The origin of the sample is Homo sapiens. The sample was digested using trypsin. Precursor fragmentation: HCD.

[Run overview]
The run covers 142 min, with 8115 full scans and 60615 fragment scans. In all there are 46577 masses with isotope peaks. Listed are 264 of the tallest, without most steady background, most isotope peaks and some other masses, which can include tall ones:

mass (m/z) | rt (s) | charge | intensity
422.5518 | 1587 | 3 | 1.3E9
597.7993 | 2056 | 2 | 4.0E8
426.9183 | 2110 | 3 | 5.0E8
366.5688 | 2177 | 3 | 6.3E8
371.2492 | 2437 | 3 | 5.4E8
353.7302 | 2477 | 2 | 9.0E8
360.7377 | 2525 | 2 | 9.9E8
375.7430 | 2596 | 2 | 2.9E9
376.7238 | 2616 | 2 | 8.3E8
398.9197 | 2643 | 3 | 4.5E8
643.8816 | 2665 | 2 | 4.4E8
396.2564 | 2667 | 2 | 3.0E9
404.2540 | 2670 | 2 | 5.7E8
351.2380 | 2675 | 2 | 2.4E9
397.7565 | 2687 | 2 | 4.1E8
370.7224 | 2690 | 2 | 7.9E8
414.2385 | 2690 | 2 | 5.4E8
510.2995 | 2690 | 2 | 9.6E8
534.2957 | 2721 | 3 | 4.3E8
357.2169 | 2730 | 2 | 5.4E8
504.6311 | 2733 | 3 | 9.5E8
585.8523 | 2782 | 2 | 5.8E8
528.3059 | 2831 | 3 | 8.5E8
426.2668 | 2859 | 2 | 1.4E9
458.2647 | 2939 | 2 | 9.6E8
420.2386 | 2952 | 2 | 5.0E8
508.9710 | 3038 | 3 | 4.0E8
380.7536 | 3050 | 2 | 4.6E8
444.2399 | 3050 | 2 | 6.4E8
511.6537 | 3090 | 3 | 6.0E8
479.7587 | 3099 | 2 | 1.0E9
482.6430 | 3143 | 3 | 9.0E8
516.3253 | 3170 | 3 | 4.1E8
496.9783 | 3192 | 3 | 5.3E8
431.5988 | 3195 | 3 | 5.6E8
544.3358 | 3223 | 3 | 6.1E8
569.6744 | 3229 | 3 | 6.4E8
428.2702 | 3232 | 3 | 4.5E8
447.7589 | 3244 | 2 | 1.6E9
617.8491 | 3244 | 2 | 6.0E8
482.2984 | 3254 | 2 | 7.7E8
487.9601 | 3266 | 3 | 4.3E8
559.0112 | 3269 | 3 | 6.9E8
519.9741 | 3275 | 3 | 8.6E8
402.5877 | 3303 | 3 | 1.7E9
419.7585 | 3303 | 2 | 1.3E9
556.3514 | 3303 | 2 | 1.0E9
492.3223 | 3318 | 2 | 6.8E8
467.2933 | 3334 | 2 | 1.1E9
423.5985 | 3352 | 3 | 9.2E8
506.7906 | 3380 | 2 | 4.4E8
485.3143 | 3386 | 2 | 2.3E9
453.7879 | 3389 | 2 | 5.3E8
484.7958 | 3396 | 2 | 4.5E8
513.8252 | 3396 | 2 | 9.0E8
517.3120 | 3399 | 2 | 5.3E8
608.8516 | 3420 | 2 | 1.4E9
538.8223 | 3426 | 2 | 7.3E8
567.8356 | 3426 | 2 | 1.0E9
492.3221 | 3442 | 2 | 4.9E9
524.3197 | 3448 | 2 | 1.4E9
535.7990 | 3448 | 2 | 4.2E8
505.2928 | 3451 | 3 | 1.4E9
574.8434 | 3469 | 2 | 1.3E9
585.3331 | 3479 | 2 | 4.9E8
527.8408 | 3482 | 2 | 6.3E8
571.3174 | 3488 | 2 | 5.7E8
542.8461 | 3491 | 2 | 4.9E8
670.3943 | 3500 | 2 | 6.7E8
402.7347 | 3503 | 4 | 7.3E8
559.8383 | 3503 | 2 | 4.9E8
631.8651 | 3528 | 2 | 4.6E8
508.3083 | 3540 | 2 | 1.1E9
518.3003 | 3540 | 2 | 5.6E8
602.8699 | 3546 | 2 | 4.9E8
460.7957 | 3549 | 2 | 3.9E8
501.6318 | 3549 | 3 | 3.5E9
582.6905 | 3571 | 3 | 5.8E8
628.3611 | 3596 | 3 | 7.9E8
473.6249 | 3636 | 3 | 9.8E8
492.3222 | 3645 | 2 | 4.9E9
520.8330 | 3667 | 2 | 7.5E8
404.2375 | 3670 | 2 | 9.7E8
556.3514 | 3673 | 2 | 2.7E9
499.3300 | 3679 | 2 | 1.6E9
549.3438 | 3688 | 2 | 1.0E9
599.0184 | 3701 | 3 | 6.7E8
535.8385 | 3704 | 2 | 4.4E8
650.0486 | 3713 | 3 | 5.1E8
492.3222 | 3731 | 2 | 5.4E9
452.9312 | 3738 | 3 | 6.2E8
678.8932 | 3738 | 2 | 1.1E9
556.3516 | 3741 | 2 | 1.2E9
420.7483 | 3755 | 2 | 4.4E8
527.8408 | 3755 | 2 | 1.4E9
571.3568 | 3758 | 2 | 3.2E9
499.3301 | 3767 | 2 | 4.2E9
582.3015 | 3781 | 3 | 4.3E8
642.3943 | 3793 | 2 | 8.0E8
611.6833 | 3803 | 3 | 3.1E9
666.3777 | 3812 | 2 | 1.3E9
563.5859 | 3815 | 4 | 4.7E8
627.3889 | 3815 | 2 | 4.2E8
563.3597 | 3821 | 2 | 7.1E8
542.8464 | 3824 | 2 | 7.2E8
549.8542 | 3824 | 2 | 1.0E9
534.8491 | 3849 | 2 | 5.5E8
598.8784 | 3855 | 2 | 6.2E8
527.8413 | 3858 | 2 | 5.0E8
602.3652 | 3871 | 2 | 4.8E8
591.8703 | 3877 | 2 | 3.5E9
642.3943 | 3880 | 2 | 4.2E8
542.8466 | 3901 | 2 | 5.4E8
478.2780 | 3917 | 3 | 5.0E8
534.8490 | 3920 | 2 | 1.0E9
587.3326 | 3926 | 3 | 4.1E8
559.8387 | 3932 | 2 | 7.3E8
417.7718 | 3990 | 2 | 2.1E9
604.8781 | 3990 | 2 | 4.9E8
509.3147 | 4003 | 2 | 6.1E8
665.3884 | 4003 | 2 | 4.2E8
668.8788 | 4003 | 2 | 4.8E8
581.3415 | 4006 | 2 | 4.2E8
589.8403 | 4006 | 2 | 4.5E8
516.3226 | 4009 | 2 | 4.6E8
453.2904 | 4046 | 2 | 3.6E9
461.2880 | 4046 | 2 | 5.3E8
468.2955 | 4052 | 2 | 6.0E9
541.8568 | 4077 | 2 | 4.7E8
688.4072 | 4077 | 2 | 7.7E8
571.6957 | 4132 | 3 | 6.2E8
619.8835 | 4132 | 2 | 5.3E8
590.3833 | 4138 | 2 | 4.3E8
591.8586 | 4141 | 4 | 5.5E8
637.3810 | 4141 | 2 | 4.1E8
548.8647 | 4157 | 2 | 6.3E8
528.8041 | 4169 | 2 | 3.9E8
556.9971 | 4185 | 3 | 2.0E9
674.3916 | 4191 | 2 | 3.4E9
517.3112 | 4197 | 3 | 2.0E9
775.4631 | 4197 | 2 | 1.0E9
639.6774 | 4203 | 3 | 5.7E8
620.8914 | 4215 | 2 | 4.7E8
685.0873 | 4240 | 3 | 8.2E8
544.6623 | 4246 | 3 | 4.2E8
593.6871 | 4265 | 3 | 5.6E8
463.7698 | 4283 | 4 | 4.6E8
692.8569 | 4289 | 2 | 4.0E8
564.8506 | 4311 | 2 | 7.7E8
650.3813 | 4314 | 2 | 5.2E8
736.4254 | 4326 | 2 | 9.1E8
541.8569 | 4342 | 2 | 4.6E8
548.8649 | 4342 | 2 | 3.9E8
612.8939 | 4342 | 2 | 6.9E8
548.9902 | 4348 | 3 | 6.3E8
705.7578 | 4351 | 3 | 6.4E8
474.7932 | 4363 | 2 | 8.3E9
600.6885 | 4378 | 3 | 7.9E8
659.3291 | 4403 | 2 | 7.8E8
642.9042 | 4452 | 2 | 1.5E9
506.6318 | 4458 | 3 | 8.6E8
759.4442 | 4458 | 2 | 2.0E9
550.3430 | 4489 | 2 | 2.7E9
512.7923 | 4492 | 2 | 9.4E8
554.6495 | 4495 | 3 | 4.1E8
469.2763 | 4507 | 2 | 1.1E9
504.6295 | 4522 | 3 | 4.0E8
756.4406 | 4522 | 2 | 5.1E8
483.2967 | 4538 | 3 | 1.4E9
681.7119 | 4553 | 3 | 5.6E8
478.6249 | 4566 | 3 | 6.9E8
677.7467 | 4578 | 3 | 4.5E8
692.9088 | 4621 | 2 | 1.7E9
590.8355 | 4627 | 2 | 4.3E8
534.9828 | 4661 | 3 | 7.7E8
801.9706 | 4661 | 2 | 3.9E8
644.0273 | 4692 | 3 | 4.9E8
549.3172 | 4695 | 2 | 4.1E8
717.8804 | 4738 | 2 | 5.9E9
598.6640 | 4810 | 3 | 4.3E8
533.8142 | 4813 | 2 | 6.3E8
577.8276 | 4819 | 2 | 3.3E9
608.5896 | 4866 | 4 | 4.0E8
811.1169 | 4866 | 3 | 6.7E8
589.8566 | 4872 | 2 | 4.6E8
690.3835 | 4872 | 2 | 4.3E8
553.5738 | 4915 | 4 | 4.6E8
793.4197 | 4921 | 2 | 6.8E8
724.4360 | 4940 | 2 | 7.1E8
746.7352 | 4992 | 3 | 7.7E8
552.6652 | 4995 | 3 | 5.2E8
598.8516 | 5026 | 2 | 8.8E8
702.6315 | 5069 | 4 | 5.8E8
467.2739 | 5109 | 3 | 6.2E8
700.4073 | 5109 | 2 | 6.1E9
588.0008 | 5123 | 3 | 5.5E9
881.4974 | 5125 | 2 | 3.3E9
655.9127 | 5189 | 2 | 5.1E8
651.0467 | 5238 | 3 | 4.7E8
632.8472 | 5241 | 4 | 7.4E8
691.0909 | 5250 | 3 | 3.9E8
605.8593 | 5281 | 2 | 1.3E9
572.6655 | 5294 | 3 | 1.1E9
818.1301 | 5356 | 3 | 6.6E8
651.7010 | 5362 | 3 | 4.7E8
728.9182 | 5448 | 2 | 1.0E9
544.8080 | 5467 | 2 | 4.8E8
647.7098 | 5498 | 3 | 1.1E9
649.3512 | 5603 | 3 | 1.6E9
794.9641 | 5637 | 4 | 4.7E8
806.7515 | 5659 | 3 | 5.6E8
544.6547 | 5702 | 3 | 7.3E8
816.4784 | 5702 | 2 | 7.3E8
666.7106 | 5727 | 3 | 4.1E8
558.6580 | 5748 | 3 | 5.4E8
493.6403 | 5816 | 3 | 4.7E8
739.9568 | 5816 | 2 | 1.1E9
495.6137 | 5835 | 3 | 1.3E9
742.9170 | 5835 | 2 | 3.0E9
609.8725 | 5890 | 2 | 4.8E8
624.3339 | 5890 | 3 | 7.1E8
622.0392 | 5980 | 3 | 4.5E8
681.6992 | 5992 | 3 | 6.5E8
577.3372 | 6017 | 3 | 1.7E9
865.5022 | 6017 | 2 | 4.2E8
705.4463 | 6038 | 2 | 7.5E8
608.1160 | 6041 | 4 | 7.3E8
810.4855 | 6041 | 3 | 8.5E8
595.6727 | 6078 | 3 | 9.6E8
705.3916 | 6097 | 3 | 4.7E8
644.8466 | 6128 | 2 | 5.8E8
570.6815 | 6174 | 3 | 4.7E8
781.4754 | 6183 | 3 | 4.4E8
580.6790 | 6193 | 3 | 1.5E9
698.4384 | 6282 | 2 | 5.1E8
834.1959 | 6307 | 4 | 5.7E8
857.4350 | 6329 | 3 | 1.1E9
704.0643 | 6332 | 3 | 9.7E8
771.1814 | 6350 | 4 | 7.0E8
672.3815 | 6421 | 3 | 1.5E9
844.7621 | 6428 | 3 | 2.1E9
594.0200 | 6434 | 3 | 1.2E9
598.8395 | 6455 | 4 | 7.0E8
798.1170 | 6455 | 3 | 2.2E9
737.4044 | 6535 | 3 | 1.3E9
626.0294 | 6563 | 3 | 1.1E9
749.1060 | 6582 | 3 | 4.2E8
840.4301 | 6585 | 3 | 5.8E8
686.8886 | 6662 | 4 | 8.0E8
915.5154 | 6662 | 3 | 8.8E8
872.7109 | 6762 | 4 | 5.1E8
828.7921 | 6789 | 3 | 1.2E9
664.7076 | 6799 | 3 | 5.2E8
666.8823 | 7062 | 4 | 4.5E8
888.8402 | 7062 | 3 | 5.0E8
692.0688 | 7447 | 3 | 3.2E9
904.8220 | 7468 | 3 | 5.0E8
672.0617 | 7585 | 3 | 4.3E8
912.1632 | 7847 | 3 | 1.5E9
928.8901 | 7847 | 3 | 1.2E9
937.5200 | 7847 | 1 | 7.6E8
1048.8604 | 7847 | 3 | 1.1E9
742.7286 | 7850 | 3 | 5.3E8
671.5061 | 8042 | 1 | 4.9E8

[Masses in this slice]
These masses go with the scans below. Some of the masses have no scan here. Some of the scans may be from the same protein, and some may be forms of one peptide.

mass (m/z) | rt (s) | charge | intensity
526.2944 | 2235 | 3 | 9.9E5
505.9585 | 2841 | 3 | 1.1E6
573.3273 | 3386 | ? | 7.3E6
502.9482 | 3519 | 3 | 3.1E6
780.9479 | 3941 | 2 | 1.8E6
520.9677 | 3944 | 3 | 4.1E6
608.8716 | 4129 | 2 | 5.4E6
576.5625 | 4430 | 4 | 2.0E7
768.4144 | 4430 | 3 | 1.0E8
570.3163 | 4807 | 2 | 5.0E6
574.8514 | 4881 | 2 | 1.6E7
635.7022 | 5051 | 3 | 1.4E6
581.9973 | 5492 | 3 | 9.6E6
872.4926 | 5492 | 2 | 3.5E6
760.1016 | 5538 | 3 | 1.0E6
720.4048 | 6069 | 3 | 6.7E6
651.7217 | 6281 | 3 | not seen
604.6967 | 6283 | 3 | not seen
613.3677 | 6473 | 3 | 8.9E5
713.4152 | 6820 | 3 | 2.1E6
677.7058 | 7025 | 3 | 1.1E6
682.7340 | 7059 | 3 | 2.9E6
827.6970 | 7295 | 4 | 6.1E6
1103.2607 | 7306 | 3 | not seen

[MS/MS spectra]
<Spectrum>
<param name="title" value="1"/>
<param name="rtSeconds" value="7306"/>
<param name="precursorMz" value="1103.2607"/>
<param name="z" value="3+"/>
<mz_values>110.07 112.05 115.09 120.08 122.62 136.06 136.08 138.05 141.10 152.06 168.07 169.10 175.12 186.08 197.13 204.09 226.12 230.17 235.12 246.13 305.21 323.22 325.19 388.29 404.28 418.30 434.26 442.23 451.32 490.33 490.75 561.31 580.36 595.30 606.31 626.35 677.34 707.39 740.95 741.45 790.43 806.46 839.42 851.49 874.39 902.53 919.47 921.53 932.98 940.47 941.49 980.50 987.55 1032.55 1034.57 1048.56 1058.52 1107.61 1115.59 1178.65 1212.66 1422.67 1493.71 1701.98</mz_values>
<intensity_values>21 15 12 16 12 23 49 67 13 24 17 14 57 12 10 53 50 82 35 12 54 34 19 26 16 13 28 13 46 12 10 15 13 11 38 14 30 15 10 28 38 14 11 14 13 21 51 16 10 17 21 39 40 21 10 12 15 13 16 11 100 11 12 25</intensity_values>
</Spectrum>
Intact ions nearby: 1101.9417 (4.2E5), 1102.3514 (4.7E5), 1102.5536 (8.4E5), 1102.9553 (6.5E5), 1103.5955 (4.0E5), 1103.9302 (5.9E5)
ID: [TMTpro]-EGDALELTC[Carbamidomethyl]EAIGK[TMTpro]PQPVMVTWVR, probability 0.99
Ions assigned:
1212.66,y10
175.12,y1
305.21,intact tag
919.47,b6
987.55,y8
606.31,b3
790.43,b5
677.34,b4
434.26,b1
1701.98,y12
1032.55,b7
325.19,internal QPV
1115.59,y9
561.31,y4
851.49,y12²⁺
1493.71,b11
1048.56,b14²⁺
1422.67,b10

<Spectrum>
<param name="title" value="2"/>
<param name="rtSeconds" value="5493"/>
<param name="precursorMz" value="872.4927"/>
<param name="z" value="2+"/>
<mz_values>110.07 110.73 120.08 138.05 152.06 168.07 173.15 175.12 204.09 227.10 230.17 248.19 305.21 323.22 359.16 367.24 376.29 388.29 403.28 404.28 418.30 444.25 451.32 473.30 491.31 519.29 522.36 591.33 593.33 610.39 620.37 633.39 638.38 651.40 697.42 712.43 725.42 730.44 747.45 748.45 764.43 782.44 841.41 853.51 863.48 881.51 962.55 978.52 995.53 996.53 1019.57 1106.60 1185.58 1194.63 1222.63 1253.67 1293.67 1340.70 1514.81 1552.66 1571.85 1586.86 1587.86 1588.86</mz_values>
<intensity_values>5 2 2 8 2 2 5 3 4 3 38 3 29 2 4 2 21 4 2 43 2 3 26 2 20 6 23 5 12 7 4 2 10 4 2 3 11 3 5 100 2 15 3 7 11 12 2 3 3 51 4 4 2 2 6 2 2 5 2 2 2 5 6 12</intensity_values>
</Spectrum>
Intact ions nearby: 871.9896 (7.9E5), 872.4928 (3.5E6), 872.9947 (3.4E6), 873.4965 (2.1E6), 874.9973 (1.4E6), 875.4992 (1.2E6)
ID: [TMTpro]-VSFSGVDPEAK[TMTpro], probability 0.99
Ions assigned:
748.45,y4
996.53,b7
404.28,b1
305.21,intact tag
451.32,y1
522.36,y2
376.29,a1
491.31,b2
782.44,b5
881.51,b6
725.42,b4
863.48,y5
638.38,b3
853.51,a6
610.39,a3
1222.63,b9
1340.70,y10
1019.57,y7
1106.60,y8
620.37,b3-H2O
651.40,y3
359.16,internal SGVD
978.52,b7-H2O
227.10,internal PE
730.44,y4-H2O
1293.67,b10
764.43,b5-H2O
473.30,b2-H2O
1253.67,y9
962.55,y6
1194.63,a9
697.42,a4
120.08,imm(F)
633.39,y3-H2O

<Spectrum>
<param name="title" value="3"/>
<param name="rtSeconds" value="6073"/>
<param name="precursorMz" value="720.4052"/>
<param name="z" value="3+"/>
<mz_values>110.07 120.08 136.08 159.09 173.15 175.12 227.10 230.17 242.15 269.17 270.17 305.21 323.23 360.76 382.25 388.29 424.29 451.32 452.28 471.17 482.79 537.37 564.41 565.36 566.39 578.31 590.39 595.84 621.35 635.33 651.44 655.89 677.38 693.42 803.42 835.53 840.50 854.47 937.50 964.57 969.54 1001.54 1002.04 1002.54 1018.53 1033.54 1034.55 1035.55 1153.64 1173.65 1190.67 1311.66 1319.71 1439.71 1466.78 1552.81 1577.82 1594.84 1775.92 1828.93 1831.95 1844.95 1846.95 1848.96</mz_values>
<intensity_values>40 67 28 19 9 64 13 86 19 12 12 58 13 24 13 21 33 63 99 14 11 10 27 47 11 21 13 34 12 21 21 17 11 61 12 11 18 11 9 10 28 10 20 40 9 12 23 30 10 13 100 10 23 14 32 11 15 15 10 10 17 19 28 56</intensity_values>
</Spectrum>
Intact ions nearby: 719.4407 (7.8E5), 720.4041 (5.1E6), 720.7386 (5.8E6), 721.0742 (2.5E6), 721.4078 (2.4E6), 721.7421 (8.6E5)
ID: [TMTpro]-FIQFEPEEDIK[TMTpro]R, probability 0.99
Ions assigned:
1190.67,y7
452.28,b1
120.08,imm(F)
175.12,y1
693.42,b3
305.21,intact tag
565.36,b2
595.84,y7²⁺
424.29,a1
1466.78,y9
969.54,b5
360.76,y3²⁺
1319.71,y8
242.15,internal IQ
840.50,b4
1577.82,y10-NH3
1594.84,y10
1439.71,b9
471.17,internal PEED
227.10,internal EP
1173.65,y7-NH3
590.39,y2-NH3
835.53,y4
854.47,y11²⁺
482.79,y5²⁺
964.57,y5
537.37,a2

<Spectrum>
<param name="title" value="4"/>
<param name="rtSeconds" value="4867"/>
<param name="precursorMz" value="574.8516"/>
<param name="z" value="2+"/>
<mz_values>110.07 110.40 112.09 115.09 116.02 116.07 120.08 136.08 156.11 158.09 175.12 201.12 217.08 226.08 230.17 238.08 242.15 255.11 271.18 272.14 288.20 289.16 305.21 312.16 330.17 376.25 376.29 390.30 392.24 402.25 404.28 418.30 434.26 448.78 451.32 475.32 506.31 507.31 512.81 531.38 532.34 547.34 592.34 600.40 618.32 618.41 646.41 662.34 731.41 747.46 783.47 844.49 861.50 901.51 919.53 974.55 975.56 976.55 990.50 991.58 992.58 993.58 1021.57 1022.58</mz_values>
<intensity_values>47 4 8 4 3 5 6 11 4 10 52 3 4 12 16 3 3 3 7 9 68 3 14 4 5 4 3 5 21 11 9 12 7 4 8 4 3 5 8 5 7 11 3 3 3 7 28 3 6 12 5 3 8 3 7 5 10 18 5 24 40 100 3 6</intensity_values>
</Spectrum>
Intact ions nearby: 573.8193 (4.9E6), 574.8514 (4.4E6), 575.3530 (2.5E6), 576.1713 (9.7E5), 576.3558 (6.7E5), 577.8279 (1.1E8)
ID: [TMTpro]-IISEINR, probability 0.98
Ions assigned:
175.12,y1
305.21,intact tag
747.46,b4
418.30,b1
402.25,y3
158.09,y1-NH3
272.14,y2-NH3
112.09,imm(R-NH3)
618.41,b3
731.41,y6
390.30,a1
531.38,b2
618.32,y5
289.16,y2
600.40,b3-H2O

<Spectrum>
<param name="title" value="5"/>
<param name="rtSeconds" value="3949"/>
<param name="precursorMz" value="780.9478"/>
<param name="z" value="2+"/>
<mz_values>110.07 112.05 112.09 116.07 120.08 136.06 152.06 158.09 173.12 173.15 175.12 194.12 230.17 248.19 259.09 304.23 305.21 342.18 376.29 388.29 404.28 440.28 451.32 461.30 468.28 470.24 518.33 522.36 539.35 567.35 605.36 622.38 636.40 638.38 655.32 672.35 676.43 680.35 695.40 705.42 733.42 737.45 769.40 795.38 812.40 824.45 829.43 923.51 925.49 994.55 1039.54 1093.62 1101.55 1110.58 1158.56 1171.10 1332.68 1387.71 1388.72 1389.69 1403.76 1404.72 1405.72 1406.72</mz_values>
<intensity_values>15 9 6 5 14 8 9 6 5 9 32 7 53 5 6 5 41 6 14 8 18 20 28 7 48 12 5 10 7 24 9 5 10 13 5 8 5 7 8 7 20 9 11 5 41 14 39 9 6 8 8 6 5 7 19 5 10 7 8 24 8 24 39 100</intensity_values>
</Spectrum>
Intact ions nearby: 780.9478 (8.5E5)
ID: [TMTpro]-YVAGETNAK[TMTpro], probability 0.99
Ions assigned:
468.28,b1
305.21,intact tag
451.32,y1
567.35,b2
440.28,a1
824.45,b5
638.38,b3
522.36,y2
636.40,y3
923.51,y6
737.45,y4
1039.54,b7
695.40,b4
994.55,y7
539.35,a2
1110.58,b8
1093.62,y8
925.49,b6

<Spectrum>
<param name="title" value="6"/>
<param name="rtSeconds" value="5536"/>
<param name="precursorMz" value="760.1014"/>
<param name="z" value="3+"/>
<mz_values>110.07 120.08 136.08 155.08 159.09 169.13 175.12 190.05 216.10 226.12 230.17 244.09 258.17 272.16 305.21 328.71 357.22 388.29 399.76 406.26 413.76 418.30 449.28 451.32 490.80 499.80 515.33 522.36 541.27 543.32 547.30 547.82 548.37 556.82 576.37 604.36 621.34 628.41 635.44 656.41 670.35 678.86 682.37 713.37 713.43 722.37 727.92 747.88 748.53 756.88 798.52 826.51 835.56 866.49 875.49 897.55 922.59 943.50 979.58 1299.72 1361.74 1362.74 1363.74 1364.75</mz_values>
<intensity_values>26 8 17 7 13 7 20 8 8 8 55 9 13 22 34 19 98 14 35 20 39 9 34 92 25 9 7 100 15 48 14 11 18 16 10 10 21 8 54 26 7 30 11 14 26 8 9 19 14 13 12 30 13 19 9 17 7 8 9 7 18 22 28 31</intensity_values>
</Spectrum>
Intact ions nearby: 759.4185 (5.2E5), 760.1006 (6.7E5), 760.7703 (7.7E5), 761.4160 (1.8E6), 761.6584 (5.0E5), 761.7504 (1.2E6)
ID: [TMTpro]-THLGLATNEDSSLLAK[TMTpro], probability 0.99
Ions assigned:
522.36,y2
357.22,b4²⁺
451.32,y1
635.44,y3
543.32,b2
413.76,b5²⁺
449.28,b6²⁺
305.21,intact tag
1364.75,y10-H2O iso1
826.51,b5
678.86,b10²⁺
1363.74,y10-H2O
713.43,b4
110.07,imm(H)
656.41,b3
490.80,b7-H2O²⁺
272.16,b2²⁺
621.34,b9²⁺
406.26,b1
328.71,b3²⁺
897.55,b6
556.82,b8²⁺
748.53,y4
713.37,b11-H2O²⁺
756.88,b12-H2O²⁺
835.56,y5
798.52,a5
682.37,y10-H2O²⁺
547.82,b8-H2O²⁺
244.09,internal NE
499.80,b7²⁺
216.10,internal TN
628.41,a3
722.37,b11²⁺
922.59,y6
515.33,a2
670.35,b10-NH3²⁺

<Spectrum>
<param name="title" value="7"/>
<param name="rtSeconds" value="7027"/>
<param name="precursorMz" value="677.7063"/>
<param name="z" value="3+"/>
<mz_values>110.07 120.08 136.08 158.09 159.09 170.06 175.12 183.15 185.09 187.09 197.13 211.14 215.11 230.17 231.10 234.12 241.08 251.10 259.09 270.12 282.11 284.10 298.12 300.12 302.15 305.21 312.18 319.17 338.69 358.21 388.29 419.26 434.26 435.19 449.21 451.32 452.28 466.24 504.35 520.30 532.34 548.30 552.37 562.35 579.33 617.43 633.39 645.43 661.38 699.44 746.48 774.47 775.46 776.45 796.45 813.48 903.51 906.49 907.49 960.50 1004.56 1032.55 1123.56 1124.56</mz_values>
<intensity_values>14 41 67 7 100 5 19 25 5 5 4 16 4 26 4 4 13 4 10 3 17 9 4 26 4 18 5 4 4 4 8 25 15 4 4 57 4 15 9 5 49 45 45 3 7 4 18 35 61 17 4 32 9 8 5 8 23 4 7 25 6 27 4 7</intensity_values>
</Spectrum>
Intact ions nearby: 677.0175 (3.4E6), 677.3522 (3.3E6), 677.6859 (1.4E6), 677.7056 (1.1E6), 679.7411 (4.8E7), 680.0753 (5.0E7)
ID: [TMTpro]-NLLEEEWNFTK[TMTpro], probability 0.99
Ions assigned:
159.09,imm(W)
451.32,y1
532.34,b2
552.37,y2
120.08,imm(F)
645.43,b3
774.47,b4
1032.55,b6
419.26,b1
903.51,b5
305.21,intact tag
699.44,y3
241.08,internal EE-H2O
259.09,internal EE
504.35,a2
813.48,y4
1004.56,a6
796.45,y4-NH3
746.48,a4
231.10,internal EE-CO
617.43,a3
Probably co-isolated: [TMTpro]-ENLPSDYMVPIFSGR (3+, m/z 677.02): y1 175.12, y3 319.17, y4 466.24, b2 548.30, y5 579.33, b3 661.38, y8 906.49, b6 960.50, b7 1123.56

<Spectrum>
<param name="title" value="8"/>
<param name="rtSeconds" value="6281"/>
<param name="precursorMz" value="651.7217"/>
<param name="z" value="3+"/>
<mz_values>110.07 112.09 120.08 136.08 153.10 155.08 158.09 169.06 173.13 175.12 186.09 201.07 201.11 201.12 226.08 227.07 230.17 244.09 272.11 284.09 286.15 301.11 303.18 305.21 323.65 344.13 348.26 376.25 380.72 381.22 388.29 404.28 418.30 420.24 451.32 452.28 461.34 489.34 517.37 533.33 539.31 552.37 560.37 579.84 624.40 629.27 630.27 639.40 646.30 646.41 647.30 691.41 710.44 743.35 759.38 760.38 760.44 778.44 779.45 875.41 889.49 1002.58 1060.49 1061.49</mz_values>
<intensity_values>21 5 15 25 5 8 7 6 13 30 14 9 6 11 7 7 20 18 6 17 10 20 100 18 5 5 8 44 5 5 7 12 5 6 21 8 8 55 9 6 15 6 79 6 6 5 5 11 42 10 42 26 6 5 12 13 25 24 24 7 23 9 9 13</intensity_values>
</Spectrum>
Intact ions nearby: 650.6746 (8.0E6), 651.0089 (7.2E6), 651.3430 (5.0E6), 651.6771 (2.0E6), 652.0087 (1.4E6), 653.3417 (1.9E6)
ID: [TMTpro]-VIENELIQASTK[TMTpro], probability 0.90
Ions assigned:
889.49,b5
451.32,y1
305.21,intact tag
404.28,b1
639.40,y3
646.41,b3
517.37,b2
1002.58,b6
710.44,y4
552.37,y2
Probably co-isolated: [TMTpro]-AIAMSLGQDIPMDQR (3+, m/z 650.67): y1 175.12, y2 303.18, b2 489.34, b3 560.37, y5 646.30, b4 691.41, y6 759.38, b5 778.44

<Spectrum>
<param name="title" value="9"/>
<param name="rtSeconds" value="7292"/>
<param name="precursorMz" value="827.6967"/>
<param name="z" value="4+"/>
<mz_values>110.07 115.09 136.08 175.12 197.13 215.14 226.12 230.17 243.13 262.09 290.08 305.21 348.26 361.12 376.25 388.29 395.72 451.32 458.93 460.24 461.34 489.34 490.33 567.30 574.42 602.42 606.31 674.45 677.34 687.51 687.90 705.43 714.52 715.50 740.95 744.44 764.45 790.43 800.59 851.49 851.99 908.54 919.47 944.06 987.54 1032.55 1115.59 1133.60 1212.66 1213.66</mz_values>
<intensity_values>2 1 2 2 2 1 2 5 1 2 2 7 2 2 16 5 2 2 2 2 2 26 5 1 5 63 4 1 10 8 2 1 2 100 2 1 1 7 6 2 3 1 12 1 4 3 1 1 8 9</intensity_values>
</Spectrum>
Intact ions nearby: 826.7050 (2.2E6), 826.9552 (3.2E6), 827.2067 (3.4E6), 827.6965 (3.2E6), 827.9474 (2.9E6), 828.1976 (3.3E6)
The same neutral mass as scan 1, in a different charge state and at about the same time. The peaks in common include scan 1's b4, b5, b6, b7, y1, y8, y10 and y12²⁺.
ID: [TMTpro]-EGDALELTC[Carbamidomethyl]EAIGK[TMTpro]PQPVMVTWVR, probability 0.90
Ions assigned:
919.47,b6
677.34,b4
1213.66,y10 iso1
1212.66,y10
790.43,b5
305.21,intact tag
987.54,y8
606.31,b3
851.99,y12²⁺ iso1
1032.55,b7
175.12,y1
851.49,y12²⁺
1133.60,b8

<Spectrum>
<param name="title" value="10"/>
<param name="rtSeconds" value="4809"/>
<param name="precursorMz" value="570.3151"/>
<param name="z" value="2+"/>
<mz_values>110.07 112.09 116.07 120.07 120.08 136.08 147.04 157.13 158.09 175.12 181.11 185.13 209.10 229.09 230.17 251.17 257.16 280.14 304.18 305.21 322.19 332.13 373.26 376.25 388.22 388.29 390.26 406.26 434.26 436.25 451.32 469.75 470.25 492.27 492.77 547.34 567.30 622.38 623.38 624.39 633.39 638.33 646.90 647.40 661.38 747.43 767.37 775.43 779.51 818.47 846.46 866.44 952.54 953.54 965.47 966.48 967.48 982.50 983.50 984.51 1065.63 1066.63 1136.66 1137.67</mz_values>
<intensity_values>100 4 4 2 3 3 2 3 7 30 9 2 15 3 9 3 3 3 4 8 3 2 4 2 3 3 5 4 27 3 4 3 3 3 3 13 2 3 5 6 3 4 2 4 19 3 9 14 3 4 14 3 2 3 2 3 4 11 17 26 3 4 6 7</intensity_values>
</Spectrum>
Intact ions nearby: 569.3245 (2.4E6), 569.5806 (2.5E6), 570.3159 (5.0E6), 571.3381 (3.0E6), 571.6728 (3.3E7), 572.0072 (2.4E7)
ID: [TMTpro]-MMAEVVR, probability 0.90
Ions assigned:
175.12,y1
767.37,b4
305.21,intact tag
158.09,y1-NH3
373.26,y3
638.33,b3
112.09,imm(R-NH3)
257.16,y2-NH3
436.25,b1
866.44,b5
567.30,b2

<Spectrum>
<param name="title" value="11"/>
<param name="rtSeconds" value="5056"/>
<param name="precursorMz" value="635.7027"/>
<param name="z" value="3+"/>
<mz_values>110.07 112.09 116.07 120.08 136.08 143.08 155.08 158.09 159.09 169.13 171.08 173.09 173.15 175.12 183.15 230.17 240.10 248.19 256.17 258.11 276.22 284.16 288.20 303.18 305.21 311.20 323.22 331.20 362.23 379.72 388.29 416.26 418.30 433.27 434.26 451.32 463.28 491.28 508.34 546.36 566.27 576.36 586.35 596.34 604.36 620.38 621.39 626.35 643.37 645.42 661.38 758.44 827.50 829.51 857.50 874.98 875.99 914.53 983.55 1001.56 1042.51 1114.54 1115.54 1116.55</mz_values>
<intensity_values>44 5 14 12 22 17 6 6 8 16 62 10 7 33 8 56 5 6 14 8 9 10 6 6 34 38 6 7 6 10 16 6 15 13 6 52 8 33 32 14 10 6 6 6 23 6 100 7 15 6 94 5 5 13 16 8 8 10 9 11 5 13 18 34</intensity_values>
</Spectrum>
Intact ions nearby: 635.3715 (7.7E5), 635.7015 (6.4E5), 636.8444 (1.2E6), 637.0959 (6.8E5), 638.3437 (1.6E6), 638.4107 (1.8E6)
ID: [TMTpro]-GELGPVGSP[Oxidation]GLP[Oxidation]GK[TMTpro], probability 0.70 / something else, probability 0.30
Ions assigned:
621.39,y3
661.38,b4
171.08,internal P[Oxidation]G
451.32,y1
311.20,y3²⁺
305.21,intact tag
491.28,b2
508.34,y2
604.36,b3
143.08,internal P[Oxidation]G-CO
857.50,b6
643.37,b4-H2O
829.51,a6
1001.56,b8
284.16,internal P[Oxidation]GL
914.53,b7
983.55,b8-H2O
258.11,internal GSP[Oxidation]
463.28,a2
586.35,b3-H2O
155.08,internal GP
576.36,a3
362.23,b1
758.44,b5
240.10,internal GSP[Oxidation]-H2O

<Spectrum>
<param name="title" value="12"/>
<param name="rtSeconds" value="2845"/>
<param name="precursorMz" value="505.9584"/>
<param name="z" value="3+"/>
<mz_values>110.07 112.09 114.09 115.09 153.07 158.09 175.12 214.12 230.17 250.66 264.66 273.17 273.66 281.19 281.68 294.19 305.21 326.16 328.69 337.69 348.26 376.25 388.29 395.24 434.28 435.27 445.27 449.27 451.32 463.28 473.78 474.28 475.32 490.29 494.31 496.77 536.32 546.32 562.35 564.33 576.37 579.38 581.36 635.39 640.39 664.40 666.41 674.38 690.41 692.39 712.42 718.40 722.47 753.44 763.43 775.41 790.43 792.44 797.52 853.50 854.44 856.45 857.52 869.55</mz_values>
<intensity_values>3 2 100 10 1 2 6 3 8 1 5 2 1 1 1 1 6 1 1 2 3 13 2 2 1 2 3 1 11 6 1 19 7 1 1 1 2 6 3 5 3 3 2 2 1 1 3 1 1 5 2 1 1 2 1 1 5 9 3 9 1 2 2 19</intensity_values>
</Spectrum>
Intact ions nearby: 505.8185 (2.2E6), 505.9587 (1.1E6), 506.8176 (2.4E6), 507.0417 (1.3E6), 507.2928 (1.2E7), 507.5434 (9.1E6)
ID: [TMTpro]-ASTQASSQK[TMTpro], probability 0.99
Ions assigned:
376.25,b1
451.32,y1
546.32,b3-H2O
463.28,b2
305.21,intact tag
692.39,b4
564.33,b3
666.41,y3
562.35,y2-NH3
579.38,y2
348.26,a1
445.27,b2-H2O
753.44,y4
281.68,y2-NH3²⁺
763.43,b5
664.40,a4
674.38,b4-H2O

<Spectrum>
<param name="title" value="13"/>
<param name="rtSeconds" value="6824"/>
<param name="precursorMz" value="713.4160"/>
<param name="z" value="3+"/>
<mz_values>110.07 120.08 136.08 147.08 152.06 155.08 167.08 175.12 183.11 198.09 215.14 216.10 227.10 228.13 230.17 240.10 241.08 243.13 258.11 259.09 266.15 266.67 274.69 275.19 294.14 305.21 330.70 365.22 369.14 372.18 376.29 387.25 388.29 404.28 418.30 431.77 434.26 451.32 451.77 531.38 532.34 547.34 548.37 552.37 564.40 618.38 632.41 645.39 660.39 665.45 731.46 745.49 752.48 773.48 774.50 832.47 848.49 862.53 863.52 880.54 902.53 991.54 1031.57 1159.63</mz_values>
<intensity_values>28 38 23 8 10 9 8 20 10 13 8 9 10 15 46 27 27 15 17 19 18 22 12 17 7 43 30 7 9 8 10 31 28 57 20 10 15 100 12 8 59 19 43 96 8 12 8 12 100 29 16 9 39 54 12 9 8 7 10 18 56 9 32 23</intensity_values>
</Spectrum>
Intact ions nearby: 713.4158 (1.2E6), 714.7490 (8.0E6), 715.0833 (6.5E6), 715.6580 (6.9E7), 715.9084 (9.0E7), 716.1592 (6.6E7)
ID: [TMTpro]-VQQLEEQVQSLTK[TMTpro], probability 0.99
Ions assigned:
451.32,y1
660.39,b3
552.37,y2
532.34,b2
404.28,b1
902.53,b5
773.48,b4
305.21,intact tag
752.48,y4
1031.57,b6
665.45,y3
241.08,internal EE-H2O
240.10,internal EQ-H2O
1159.63,b7
259.09,internal EE
880.54,y5
258.11,internal EQ
243.13,internal LE
228.13,internal QV
198.09,internal QS-H2O
376.29,a1
863.52,y5-NH3
431.77,y5-H2O²⁺
216.10,internal QS
745.49,a4
215.14,internal LT
632.41,a3
372.18,internal LEE
862.53,y5-H2O

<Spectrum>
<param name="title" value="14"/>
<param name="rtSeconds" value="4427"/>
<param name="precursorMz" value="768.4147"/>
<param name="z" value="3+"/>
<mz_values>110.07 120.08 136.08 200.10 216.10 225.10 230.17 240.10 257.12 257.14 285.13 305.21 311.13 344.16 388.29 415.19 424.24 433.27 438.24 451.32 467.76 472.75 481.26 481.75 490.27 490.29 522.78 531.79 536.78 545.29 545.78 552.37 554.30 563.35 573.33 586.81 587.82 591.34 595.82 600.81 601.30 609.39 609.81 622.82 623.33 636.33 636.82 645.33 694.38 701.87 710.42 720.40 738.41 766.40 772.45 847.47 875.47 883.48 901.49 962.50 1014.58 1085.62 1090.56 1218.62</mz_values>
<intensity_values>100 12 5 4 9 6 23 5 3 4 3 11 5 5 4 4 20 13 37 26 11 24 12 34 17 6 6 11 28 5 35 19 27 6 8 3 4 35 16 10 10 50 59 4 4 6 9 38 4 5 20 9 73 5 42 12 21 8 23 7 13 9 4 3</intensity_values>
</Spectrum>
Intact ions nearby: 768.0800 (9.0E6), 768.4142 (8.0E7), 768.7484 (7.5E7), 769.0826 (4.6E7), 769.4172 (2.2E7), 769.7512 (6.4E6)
ID: [TMTpro]-QGTFHSQQALEYGTK[TMTpro], probability 0.99
Ions assigned:
110.07,imm(H)
738.41,b4
609.81,b8²⁺
609.39,y3
772.45,y4
645.33,b9²⁺
438.24,b5²⁺
591.34,b3
545.78,b7²⁺
481.75,b6²⁺
536.78,b7-H2O²⁺
451.32,y1
472.75,b6-H2O²⁺
901.49,y5
875.47,b5
710.42,a4
552.37,y2
433.27,b1
1014.58,y6
847.47,a5
120.08,imm(F)
305.21,intact tag
601.30,b8-NH3²⁺
600.81,b8-H2O²⁺
720.40,b4-H2O
1085.62,y7
216.10,internal SQ
636.82,b9-NH3²⁺
883.48,y5-H2O
573.33,b3-H2O
962.50,b6
225.10,internal HS
636.33,b9-H2O²⁺
563.35,a3
490.29,b2
344.16,internal SQQ
701.87,b10²⁺
136.08,imm(Y)
766.40,b11²⁺
200.10,internal QA
1090.56,b7
415.19,internal SQQA
257.14,internal FH-CO
1218.62,b8
285.13,internal FH
257.12,internal QQ

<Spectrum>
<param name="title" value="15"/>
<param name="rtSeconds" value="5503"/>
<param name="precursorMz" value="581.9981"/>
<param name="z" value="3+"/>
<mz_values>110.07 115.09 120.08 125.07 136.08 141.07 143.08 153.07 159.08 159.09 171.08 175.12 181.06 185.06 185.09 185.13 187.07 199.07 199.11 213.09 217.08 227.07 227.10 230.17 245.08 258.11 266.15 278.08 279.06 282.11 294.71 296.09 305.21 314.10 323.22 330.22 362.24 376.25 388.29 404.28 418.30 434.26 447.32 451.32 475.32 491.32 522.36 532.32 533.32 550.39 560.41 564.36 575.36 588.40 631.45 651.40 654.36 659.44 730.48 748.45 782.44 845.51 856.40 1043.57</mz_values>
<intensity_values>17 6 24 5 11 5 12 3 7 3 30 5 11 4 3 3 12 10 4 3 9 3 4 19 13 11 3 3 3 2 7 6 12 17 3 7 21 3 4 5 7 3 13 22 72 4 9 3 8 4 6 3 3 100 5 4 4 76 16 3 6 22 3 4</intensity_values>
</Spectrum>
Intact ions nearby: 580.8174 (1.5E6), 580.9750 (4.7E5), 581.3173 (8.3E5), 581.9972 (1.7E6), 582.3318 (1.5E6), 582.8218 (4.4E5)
Same neutral mass as scan 2, at another charge and at about the same time. Recurring here: scan 2's b1, b2, b5, y1, y2, y3 and y4.
ID: [TMTpro]-VSFSGVDPEAK[TMTpro], probability 0.90
Ions assigned:
120.08,imm(F)
451.32,y1
305.21,intact tag
522.36,y2
782.44,b5
404.28,b1
651.40,y3
491.32,b2
748.45,y4

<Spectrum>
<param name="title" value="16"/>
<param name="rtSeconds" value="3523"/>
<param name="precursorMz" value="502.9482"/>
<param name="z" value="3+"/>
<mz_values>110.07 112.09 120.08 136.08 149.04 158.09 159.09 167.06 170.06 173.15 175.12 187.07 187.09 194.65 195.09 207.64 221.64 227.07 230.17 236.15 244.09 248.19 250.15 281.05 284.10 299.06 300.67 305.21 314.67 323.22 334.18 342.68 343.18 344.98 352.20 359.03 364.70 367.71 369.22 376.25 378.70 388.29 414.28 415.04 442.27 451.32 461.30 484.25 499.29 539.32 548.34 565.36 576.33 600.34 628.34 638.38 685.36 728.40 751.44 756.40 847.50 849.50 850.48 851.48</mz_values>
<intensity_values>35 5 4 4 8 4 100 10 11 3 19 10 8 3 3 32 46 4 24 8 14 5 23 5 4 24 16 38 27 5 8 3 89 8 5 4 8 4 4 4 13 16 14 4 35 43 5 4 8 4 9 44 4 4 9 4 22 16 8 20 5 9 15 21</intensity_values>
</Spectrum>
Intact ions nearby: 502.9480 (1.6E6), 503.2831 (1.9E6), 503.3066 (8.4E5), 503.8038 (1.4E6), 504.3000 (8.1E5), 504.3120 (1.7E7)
ID: [TMTpro]-HGEGAWNK[TMTpro], probability 0.99
Ions assigned:
159.09,imm(W)
343.18,b4²⁺
221.64,b1²⁺
565.36,y2
451.32,y1
305.21,intact tag
442.27,b1
110.07,imm(H)
314.67,b3²⁺
250.15,b2²⁺
685.36,b4
756.40,b5
728.40,a5
414.28,a1
244.09,internal GEG
378.70,b5²⁺
187.07,internal GE
628.34,b3
548.34,y2-NH3
499.29,b2
751.44,y3
334.18,b4-H2O²⁺
600.34,a3
367.71,y3-NH3²⁺

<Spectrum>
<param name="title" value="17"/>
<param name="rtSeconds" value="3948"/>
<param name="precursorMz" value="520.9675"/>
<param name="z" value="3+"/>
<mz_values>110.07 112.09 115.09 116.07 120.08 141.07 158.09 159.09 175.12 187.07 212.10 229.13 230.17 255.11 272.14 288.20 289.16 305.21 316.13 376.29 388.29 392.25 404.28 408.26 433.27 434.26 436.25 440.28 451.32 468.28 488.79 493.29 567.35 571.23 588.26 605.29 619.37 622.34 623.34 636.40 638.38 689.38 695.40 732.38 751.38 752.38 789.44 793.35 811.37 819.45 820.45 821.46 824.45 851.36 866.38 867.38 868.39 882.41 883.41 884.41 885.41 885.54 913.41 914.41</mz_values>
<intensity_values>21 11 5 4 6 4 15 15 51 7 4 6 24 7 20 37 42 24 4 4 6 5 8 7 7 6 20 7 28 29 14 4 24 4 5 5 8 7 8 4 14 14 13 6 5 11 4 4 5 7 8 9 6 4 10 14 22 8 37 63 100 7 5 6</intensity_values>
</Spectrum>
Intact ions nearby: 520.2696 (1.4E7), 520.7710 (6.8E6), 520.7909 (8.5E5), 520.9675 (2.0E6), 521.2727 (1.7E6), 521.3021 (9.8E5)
Same neutral mass as scan 5, at another charge and at about the same time. Recurring here: that scan's b1, b2, b3, b4, b5, y1 and y3.
ID: [TMTpro]-YVAGETNAK[TMTpro], probability 0.90
Ions assigned:
468.28,b1
451.32,y1
305.21,intact tag
567.35,b2
638.38,b3
695.40,b4
619.37,y3-NH3
440.28,a1
824.45,b5
636.40,y3

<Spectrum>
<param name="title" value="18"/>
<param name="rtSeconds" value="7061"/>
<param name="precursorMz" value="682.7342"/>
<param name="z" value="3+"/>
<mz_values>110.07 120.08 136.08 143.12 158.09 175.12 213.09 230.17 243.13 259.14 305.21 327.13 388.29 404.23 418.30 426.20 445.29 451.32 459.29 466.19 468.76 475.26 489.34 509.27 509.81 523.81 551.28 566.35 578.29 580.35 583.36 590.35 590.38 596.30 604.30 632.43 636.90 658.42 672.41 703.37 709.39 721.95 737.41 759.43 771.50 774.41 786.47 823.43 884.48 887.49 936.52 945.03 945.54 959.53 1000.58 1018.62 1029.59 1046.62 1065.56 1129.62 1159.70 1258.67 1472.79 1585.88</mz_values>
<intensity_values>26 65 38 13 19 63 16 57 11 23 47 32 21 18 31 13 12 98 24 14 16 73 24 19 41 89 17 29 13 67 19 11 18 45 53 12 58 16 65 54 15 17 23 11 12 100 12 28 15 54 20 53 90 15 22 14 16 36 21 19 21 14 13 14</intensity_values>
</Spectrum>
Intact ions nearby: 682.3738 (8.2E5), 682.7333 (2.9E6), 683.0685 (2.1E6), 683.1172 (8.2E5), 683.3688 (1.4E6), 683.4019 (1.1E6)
ID: [TMTpro]-RLTLEELLAVEAGATR, probability 0.99
Ions assigned:
774.41,y8
523.81,b6²⁺
475.26,y5
580.35,b7²⁺
672.41,b9²⁺
175.12,y1
636.90,b8²⁺
887.49,y9
703.37,y7
604.30,y6
305.21,intact tag
1046.62,b6
459.29,b5²⁺
259.14,y2-NH3
1000.58,y10
1159.70,b7
1129.62,y11
158.09,y1-NH3
404.23,y4
721.95,b10²⁺
658.42,b3-NH3
1029.59,b6-NH3
1585.88,y15
1258.67,y12
1018.62,a6
1472.79,y14
771.50,b4-NH3
786.47,b11²⁺
243.13,internal LE
Probably co-isolated: [TMTpro]-GM[Oxidation]SLNLEPDNVGVVVFGNDK[TMTpro] (4+, m/z 682.87): y1 451.32, b2 509.27, b3 596.30, b4 709.39, y4 737.41, b5 823.43, y5 884.48, b7 1065.56

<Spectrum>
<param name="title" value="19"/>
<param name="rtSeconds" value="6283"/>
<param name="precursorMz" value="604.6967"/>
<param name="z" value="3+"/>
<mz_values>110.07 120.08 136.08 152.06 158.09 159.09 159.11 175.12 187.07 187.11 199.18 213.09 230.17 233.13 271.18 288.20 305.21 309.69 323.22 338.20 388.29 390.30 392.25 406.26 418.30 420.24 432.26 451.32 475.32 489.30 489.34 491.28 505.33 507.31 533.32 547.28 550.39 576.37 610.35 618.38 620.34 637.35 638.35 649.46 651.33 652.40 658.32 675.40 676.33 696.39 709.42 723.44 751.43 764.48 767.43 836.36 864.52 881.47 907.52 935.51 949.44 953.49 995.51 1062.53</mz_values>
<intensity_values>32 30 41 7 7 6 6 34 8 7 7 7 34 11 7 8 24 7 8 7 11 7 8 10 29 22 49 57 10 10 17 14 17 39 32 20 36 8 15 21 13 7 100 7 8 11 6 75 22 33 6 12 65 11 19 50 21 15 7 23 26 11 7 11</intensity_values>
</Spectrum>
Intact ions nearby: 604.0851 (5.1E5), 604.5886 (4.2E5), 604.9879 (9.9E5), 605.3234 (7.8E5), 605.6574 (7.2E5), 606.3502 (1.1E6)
ID: [TMTpro]-IAEGPYIDVVK[TMTpro], probability 0.99
Ions assigned:
675.40,b4
451.32,y1
136.08,imm(Y)
550.39,y2
418.30,b1
305.21,intact tag
935.51,b6
618.38,b3
489.34,b2
764.48,y4
907.52,a6
649.46,y3
390.30,a1

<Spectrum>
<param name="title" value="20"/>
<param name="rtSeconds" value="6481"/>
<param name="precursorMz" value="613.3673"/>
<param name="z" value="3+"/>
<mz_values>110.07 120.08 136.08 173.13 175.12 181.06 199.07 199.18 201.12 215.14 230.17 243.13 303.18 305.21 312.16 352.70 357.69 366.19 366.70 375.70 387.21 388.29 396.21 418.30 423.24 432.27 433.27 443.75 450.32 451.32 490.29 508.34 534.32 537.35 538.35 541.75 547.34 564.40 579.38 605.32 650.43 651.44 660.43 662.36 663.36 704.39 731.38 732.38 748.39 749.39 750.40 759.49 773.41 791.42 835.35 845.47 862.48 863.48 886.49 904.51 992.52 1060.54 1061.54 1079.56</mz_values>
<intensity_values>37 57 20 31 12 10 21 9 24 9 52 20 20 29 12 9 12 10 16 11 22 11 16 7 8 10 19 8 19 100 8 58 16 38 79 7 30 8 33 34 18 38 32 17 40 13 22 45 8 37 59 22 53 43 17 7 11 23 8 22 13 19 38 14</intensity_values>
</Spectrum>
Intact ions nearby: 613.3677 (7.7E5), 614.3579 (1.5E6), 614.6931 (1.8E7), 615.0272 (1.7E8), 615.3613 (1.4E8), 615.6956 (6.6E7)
ID: [TMTpro]-GQDVSILEIAGK[TMTpro], probability 0.99
Ions assigned:
451.32,y1
508.34,y2
773.41,b5-H2O
791.42,b5
605.32,b3
579.38,y3
305.21,intact tag
904.51,b6
704.39,b4
490.29,b2
886.49,b6-H2O

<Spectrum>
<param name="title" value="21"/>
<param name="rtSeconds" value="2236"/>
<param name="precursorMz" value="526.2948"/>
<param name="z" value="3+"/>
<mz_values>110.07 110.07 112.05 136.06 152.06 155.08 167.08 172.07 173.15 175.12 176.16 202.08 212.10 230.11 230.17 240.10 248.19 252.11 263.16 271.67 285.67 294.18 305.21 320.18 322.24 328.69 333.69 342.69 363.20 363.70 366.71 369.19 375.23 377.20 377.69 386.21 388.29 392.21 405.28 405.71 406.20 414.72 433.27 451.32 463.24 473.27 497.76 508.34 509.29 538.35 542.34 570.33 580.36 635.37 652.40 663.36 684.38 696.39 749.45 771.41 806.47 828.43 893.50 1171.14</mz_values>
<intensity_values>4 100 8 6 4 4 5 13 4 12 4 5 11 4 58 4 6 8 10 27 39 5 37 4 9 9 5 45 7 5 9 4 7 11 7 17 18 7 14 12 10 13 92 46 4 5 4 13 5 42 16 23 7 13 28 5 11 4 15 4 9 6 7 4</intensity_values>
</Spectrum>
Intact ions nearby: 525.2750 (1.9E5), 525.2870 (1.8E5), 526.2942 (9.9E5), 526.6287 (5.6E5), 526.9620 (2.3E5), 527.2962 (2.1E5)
ID: [TMTpro]-QHNSGPNSK[TMTpro], probability 0.99
Ions assigned:
110.07,imm(H)
433.27,b1
451.32,y1
342.69,b3²⁺
538.35,y2
285.67,b2²⁺
305.21,intact tag
652.40,y3
570.33,b2
386.21,b4²⁺
542.34,a2
749.45,y4
405.28,a1
635.37,y3-NH3
414.72,b5²⁺
405.71,b5-H2O²⁺
377.20,b4-H2O²⁺
212.10,internal PN
684.38,b3
406.20,b5-NH3²⁺
806.47,y5
366.71,y4-NH3²⁺
252.11,internal HN
893.50,y6
377.69,b4-NH3²⁺
375.23,y4²⁺
828.43,b5
333.69,b3-H2O²⁺
202.08,internal NS
771.41,b4
155.08,internal GP
463.24,b6²⁺

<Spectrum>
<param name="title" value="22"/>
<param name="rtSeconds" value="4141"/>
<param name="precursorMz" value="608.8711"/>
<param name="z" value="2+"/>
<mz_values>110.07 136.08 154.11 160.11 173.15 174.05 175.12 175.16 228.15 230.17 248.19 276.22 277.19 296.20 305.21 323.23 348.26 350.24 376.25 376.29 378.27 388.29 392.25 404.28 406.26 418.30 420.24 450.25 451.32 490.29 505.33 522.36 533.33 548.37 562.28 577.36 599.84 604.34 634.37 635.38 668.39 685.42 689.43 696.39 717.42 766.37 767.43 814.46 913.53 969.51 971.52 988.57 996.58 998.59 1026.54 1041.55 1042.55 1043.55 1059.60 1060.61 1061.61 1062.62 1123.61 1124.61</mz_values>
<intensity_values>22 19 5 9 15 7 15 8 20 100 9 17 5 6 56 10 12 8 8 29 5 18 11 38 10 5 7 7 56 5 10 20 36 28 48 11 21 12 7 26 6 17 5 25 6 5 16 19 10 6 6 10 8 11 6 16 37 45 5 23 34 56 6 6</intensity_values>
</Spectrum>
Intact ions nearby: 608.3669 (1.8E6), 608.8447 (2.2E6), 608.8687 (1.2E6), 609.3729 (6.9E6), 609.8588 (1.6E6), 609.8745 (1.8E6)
ID: no confident match

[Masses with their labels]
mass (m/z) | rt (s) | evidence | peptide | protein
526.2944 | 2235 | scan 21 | [TMTpro]-QHNSGPNSK[TMTpro] | SUCLG1
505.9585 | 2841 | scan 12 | [TMTpro]-ASTQASSQK[TMTpro] | MYOM2
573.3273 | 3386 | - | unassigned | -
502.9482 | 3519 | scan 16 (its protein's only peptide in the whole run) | [TMTpro]-HGEGAWNK[TMTpro] | BPGM (rests on one peptide)
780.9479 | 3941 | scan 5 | [TMTpro]-YVAGETNAK[TMTpro] | FAM114A2
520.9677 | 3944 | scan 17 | [TMTpro]-YVAGETNAK[TMTpro] | FAM114A2
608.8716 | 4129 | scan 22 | unassigned | -
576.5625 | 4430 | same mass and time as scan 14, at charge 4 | [TMTpro]-QGTFHSQQALEYGTK[TMTpro] | SUCLG1
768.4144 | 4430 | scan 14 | [TMTpro]-QGTFHSQQALEYGTK[TMTpro] | SUCLG1
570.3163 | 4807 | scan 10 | [TMTpro]-MMAEVVR | POGLUT1
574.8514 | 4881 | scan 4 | [TMTpro]-IISEINR | EMILIN1
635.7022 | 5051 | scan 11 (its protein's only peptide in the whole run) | [TMTpro]-GELGPVGSP[Oxidation]GLP[Oxidation]GK[TMTpro] (uncertain) | COL9A1, if the peptide is right (rests on one peptide)
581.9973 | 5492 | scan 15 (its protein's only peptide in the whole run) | [TMTpro]-VSFSGVDPEAK[TMTpro] | TBX20 (rests on one peptide)
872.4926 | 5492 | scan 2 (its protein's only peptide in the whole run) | [TMTpro]-VSFSGVDPEAK[TMTpro] | TBX20 (rests on one peptide)
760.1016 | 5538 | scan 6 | [TMTpro]-THLGLATNEDSSLLAK[TMTpro] | ZDHHC5
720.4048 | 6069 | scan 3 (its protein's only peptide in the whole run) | [TMTpro]-FIQFEPEEDIK[TMTpro]R | UFSP2 (rests on one peptide)
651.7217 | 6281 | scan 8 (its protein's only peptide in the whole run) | [TMTpro]-VIENELIQASTK[TMTpro] | TCAIM (rests on one peptide)
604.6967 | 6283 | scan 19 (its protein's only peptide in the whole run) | [TMTpro]-IAEGPYIDVVK[TMTpro] | SNX14 (rests on one peptide)
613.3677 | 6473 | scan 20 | [TMTpro]-GQDVSILEIAGK[TMTpro] | MYOM2
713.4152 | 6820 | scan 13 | [TMTpro]-VQQLEEQVQSLTK[TMTpro] | EMILIN1
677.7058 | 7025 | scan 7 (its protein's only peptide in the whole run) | [TMTpro]-NLLEEEWNFTK[TMTpro] | MAP3K4 (rests on one peptide)
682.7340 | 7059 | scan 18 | [TMTpro]-RLTLEELLAVEAGATR | NUDT16
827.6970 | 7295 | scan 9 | [TMTpro]-EGDALELTC[Carbamidomethyl]EAIGK[TMTpro]PQPVMVTWVR | CADM1
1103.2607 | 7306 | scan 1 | [TMTpro]-EGDALELTC[Carbamidomethyl]EAIGK[TMTpro]PQPVMVTWVR | CADM1

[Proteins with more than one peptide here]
- Scans 4 and 13: 2 peptides of EMILIN-1 (EMILIN1, Q9Y6C2). These scans cover residues 178-190 and 685-691 of its 1016 residues.
- Scans 12 and 20: 2 peptides of Myomesin-2 (MYOM2, P54296). These scans cover residues 38-46 and 1207-1218 of its 1465 residues.
- Scans 14 and 21: 2 peptides of Succinate--CoA ligase [ADP/GDP-forming] subunit alpha, mitochondrial (SUCLG1, P53597). These scans cover residues 67-81 and 272-280 of its 346 residues.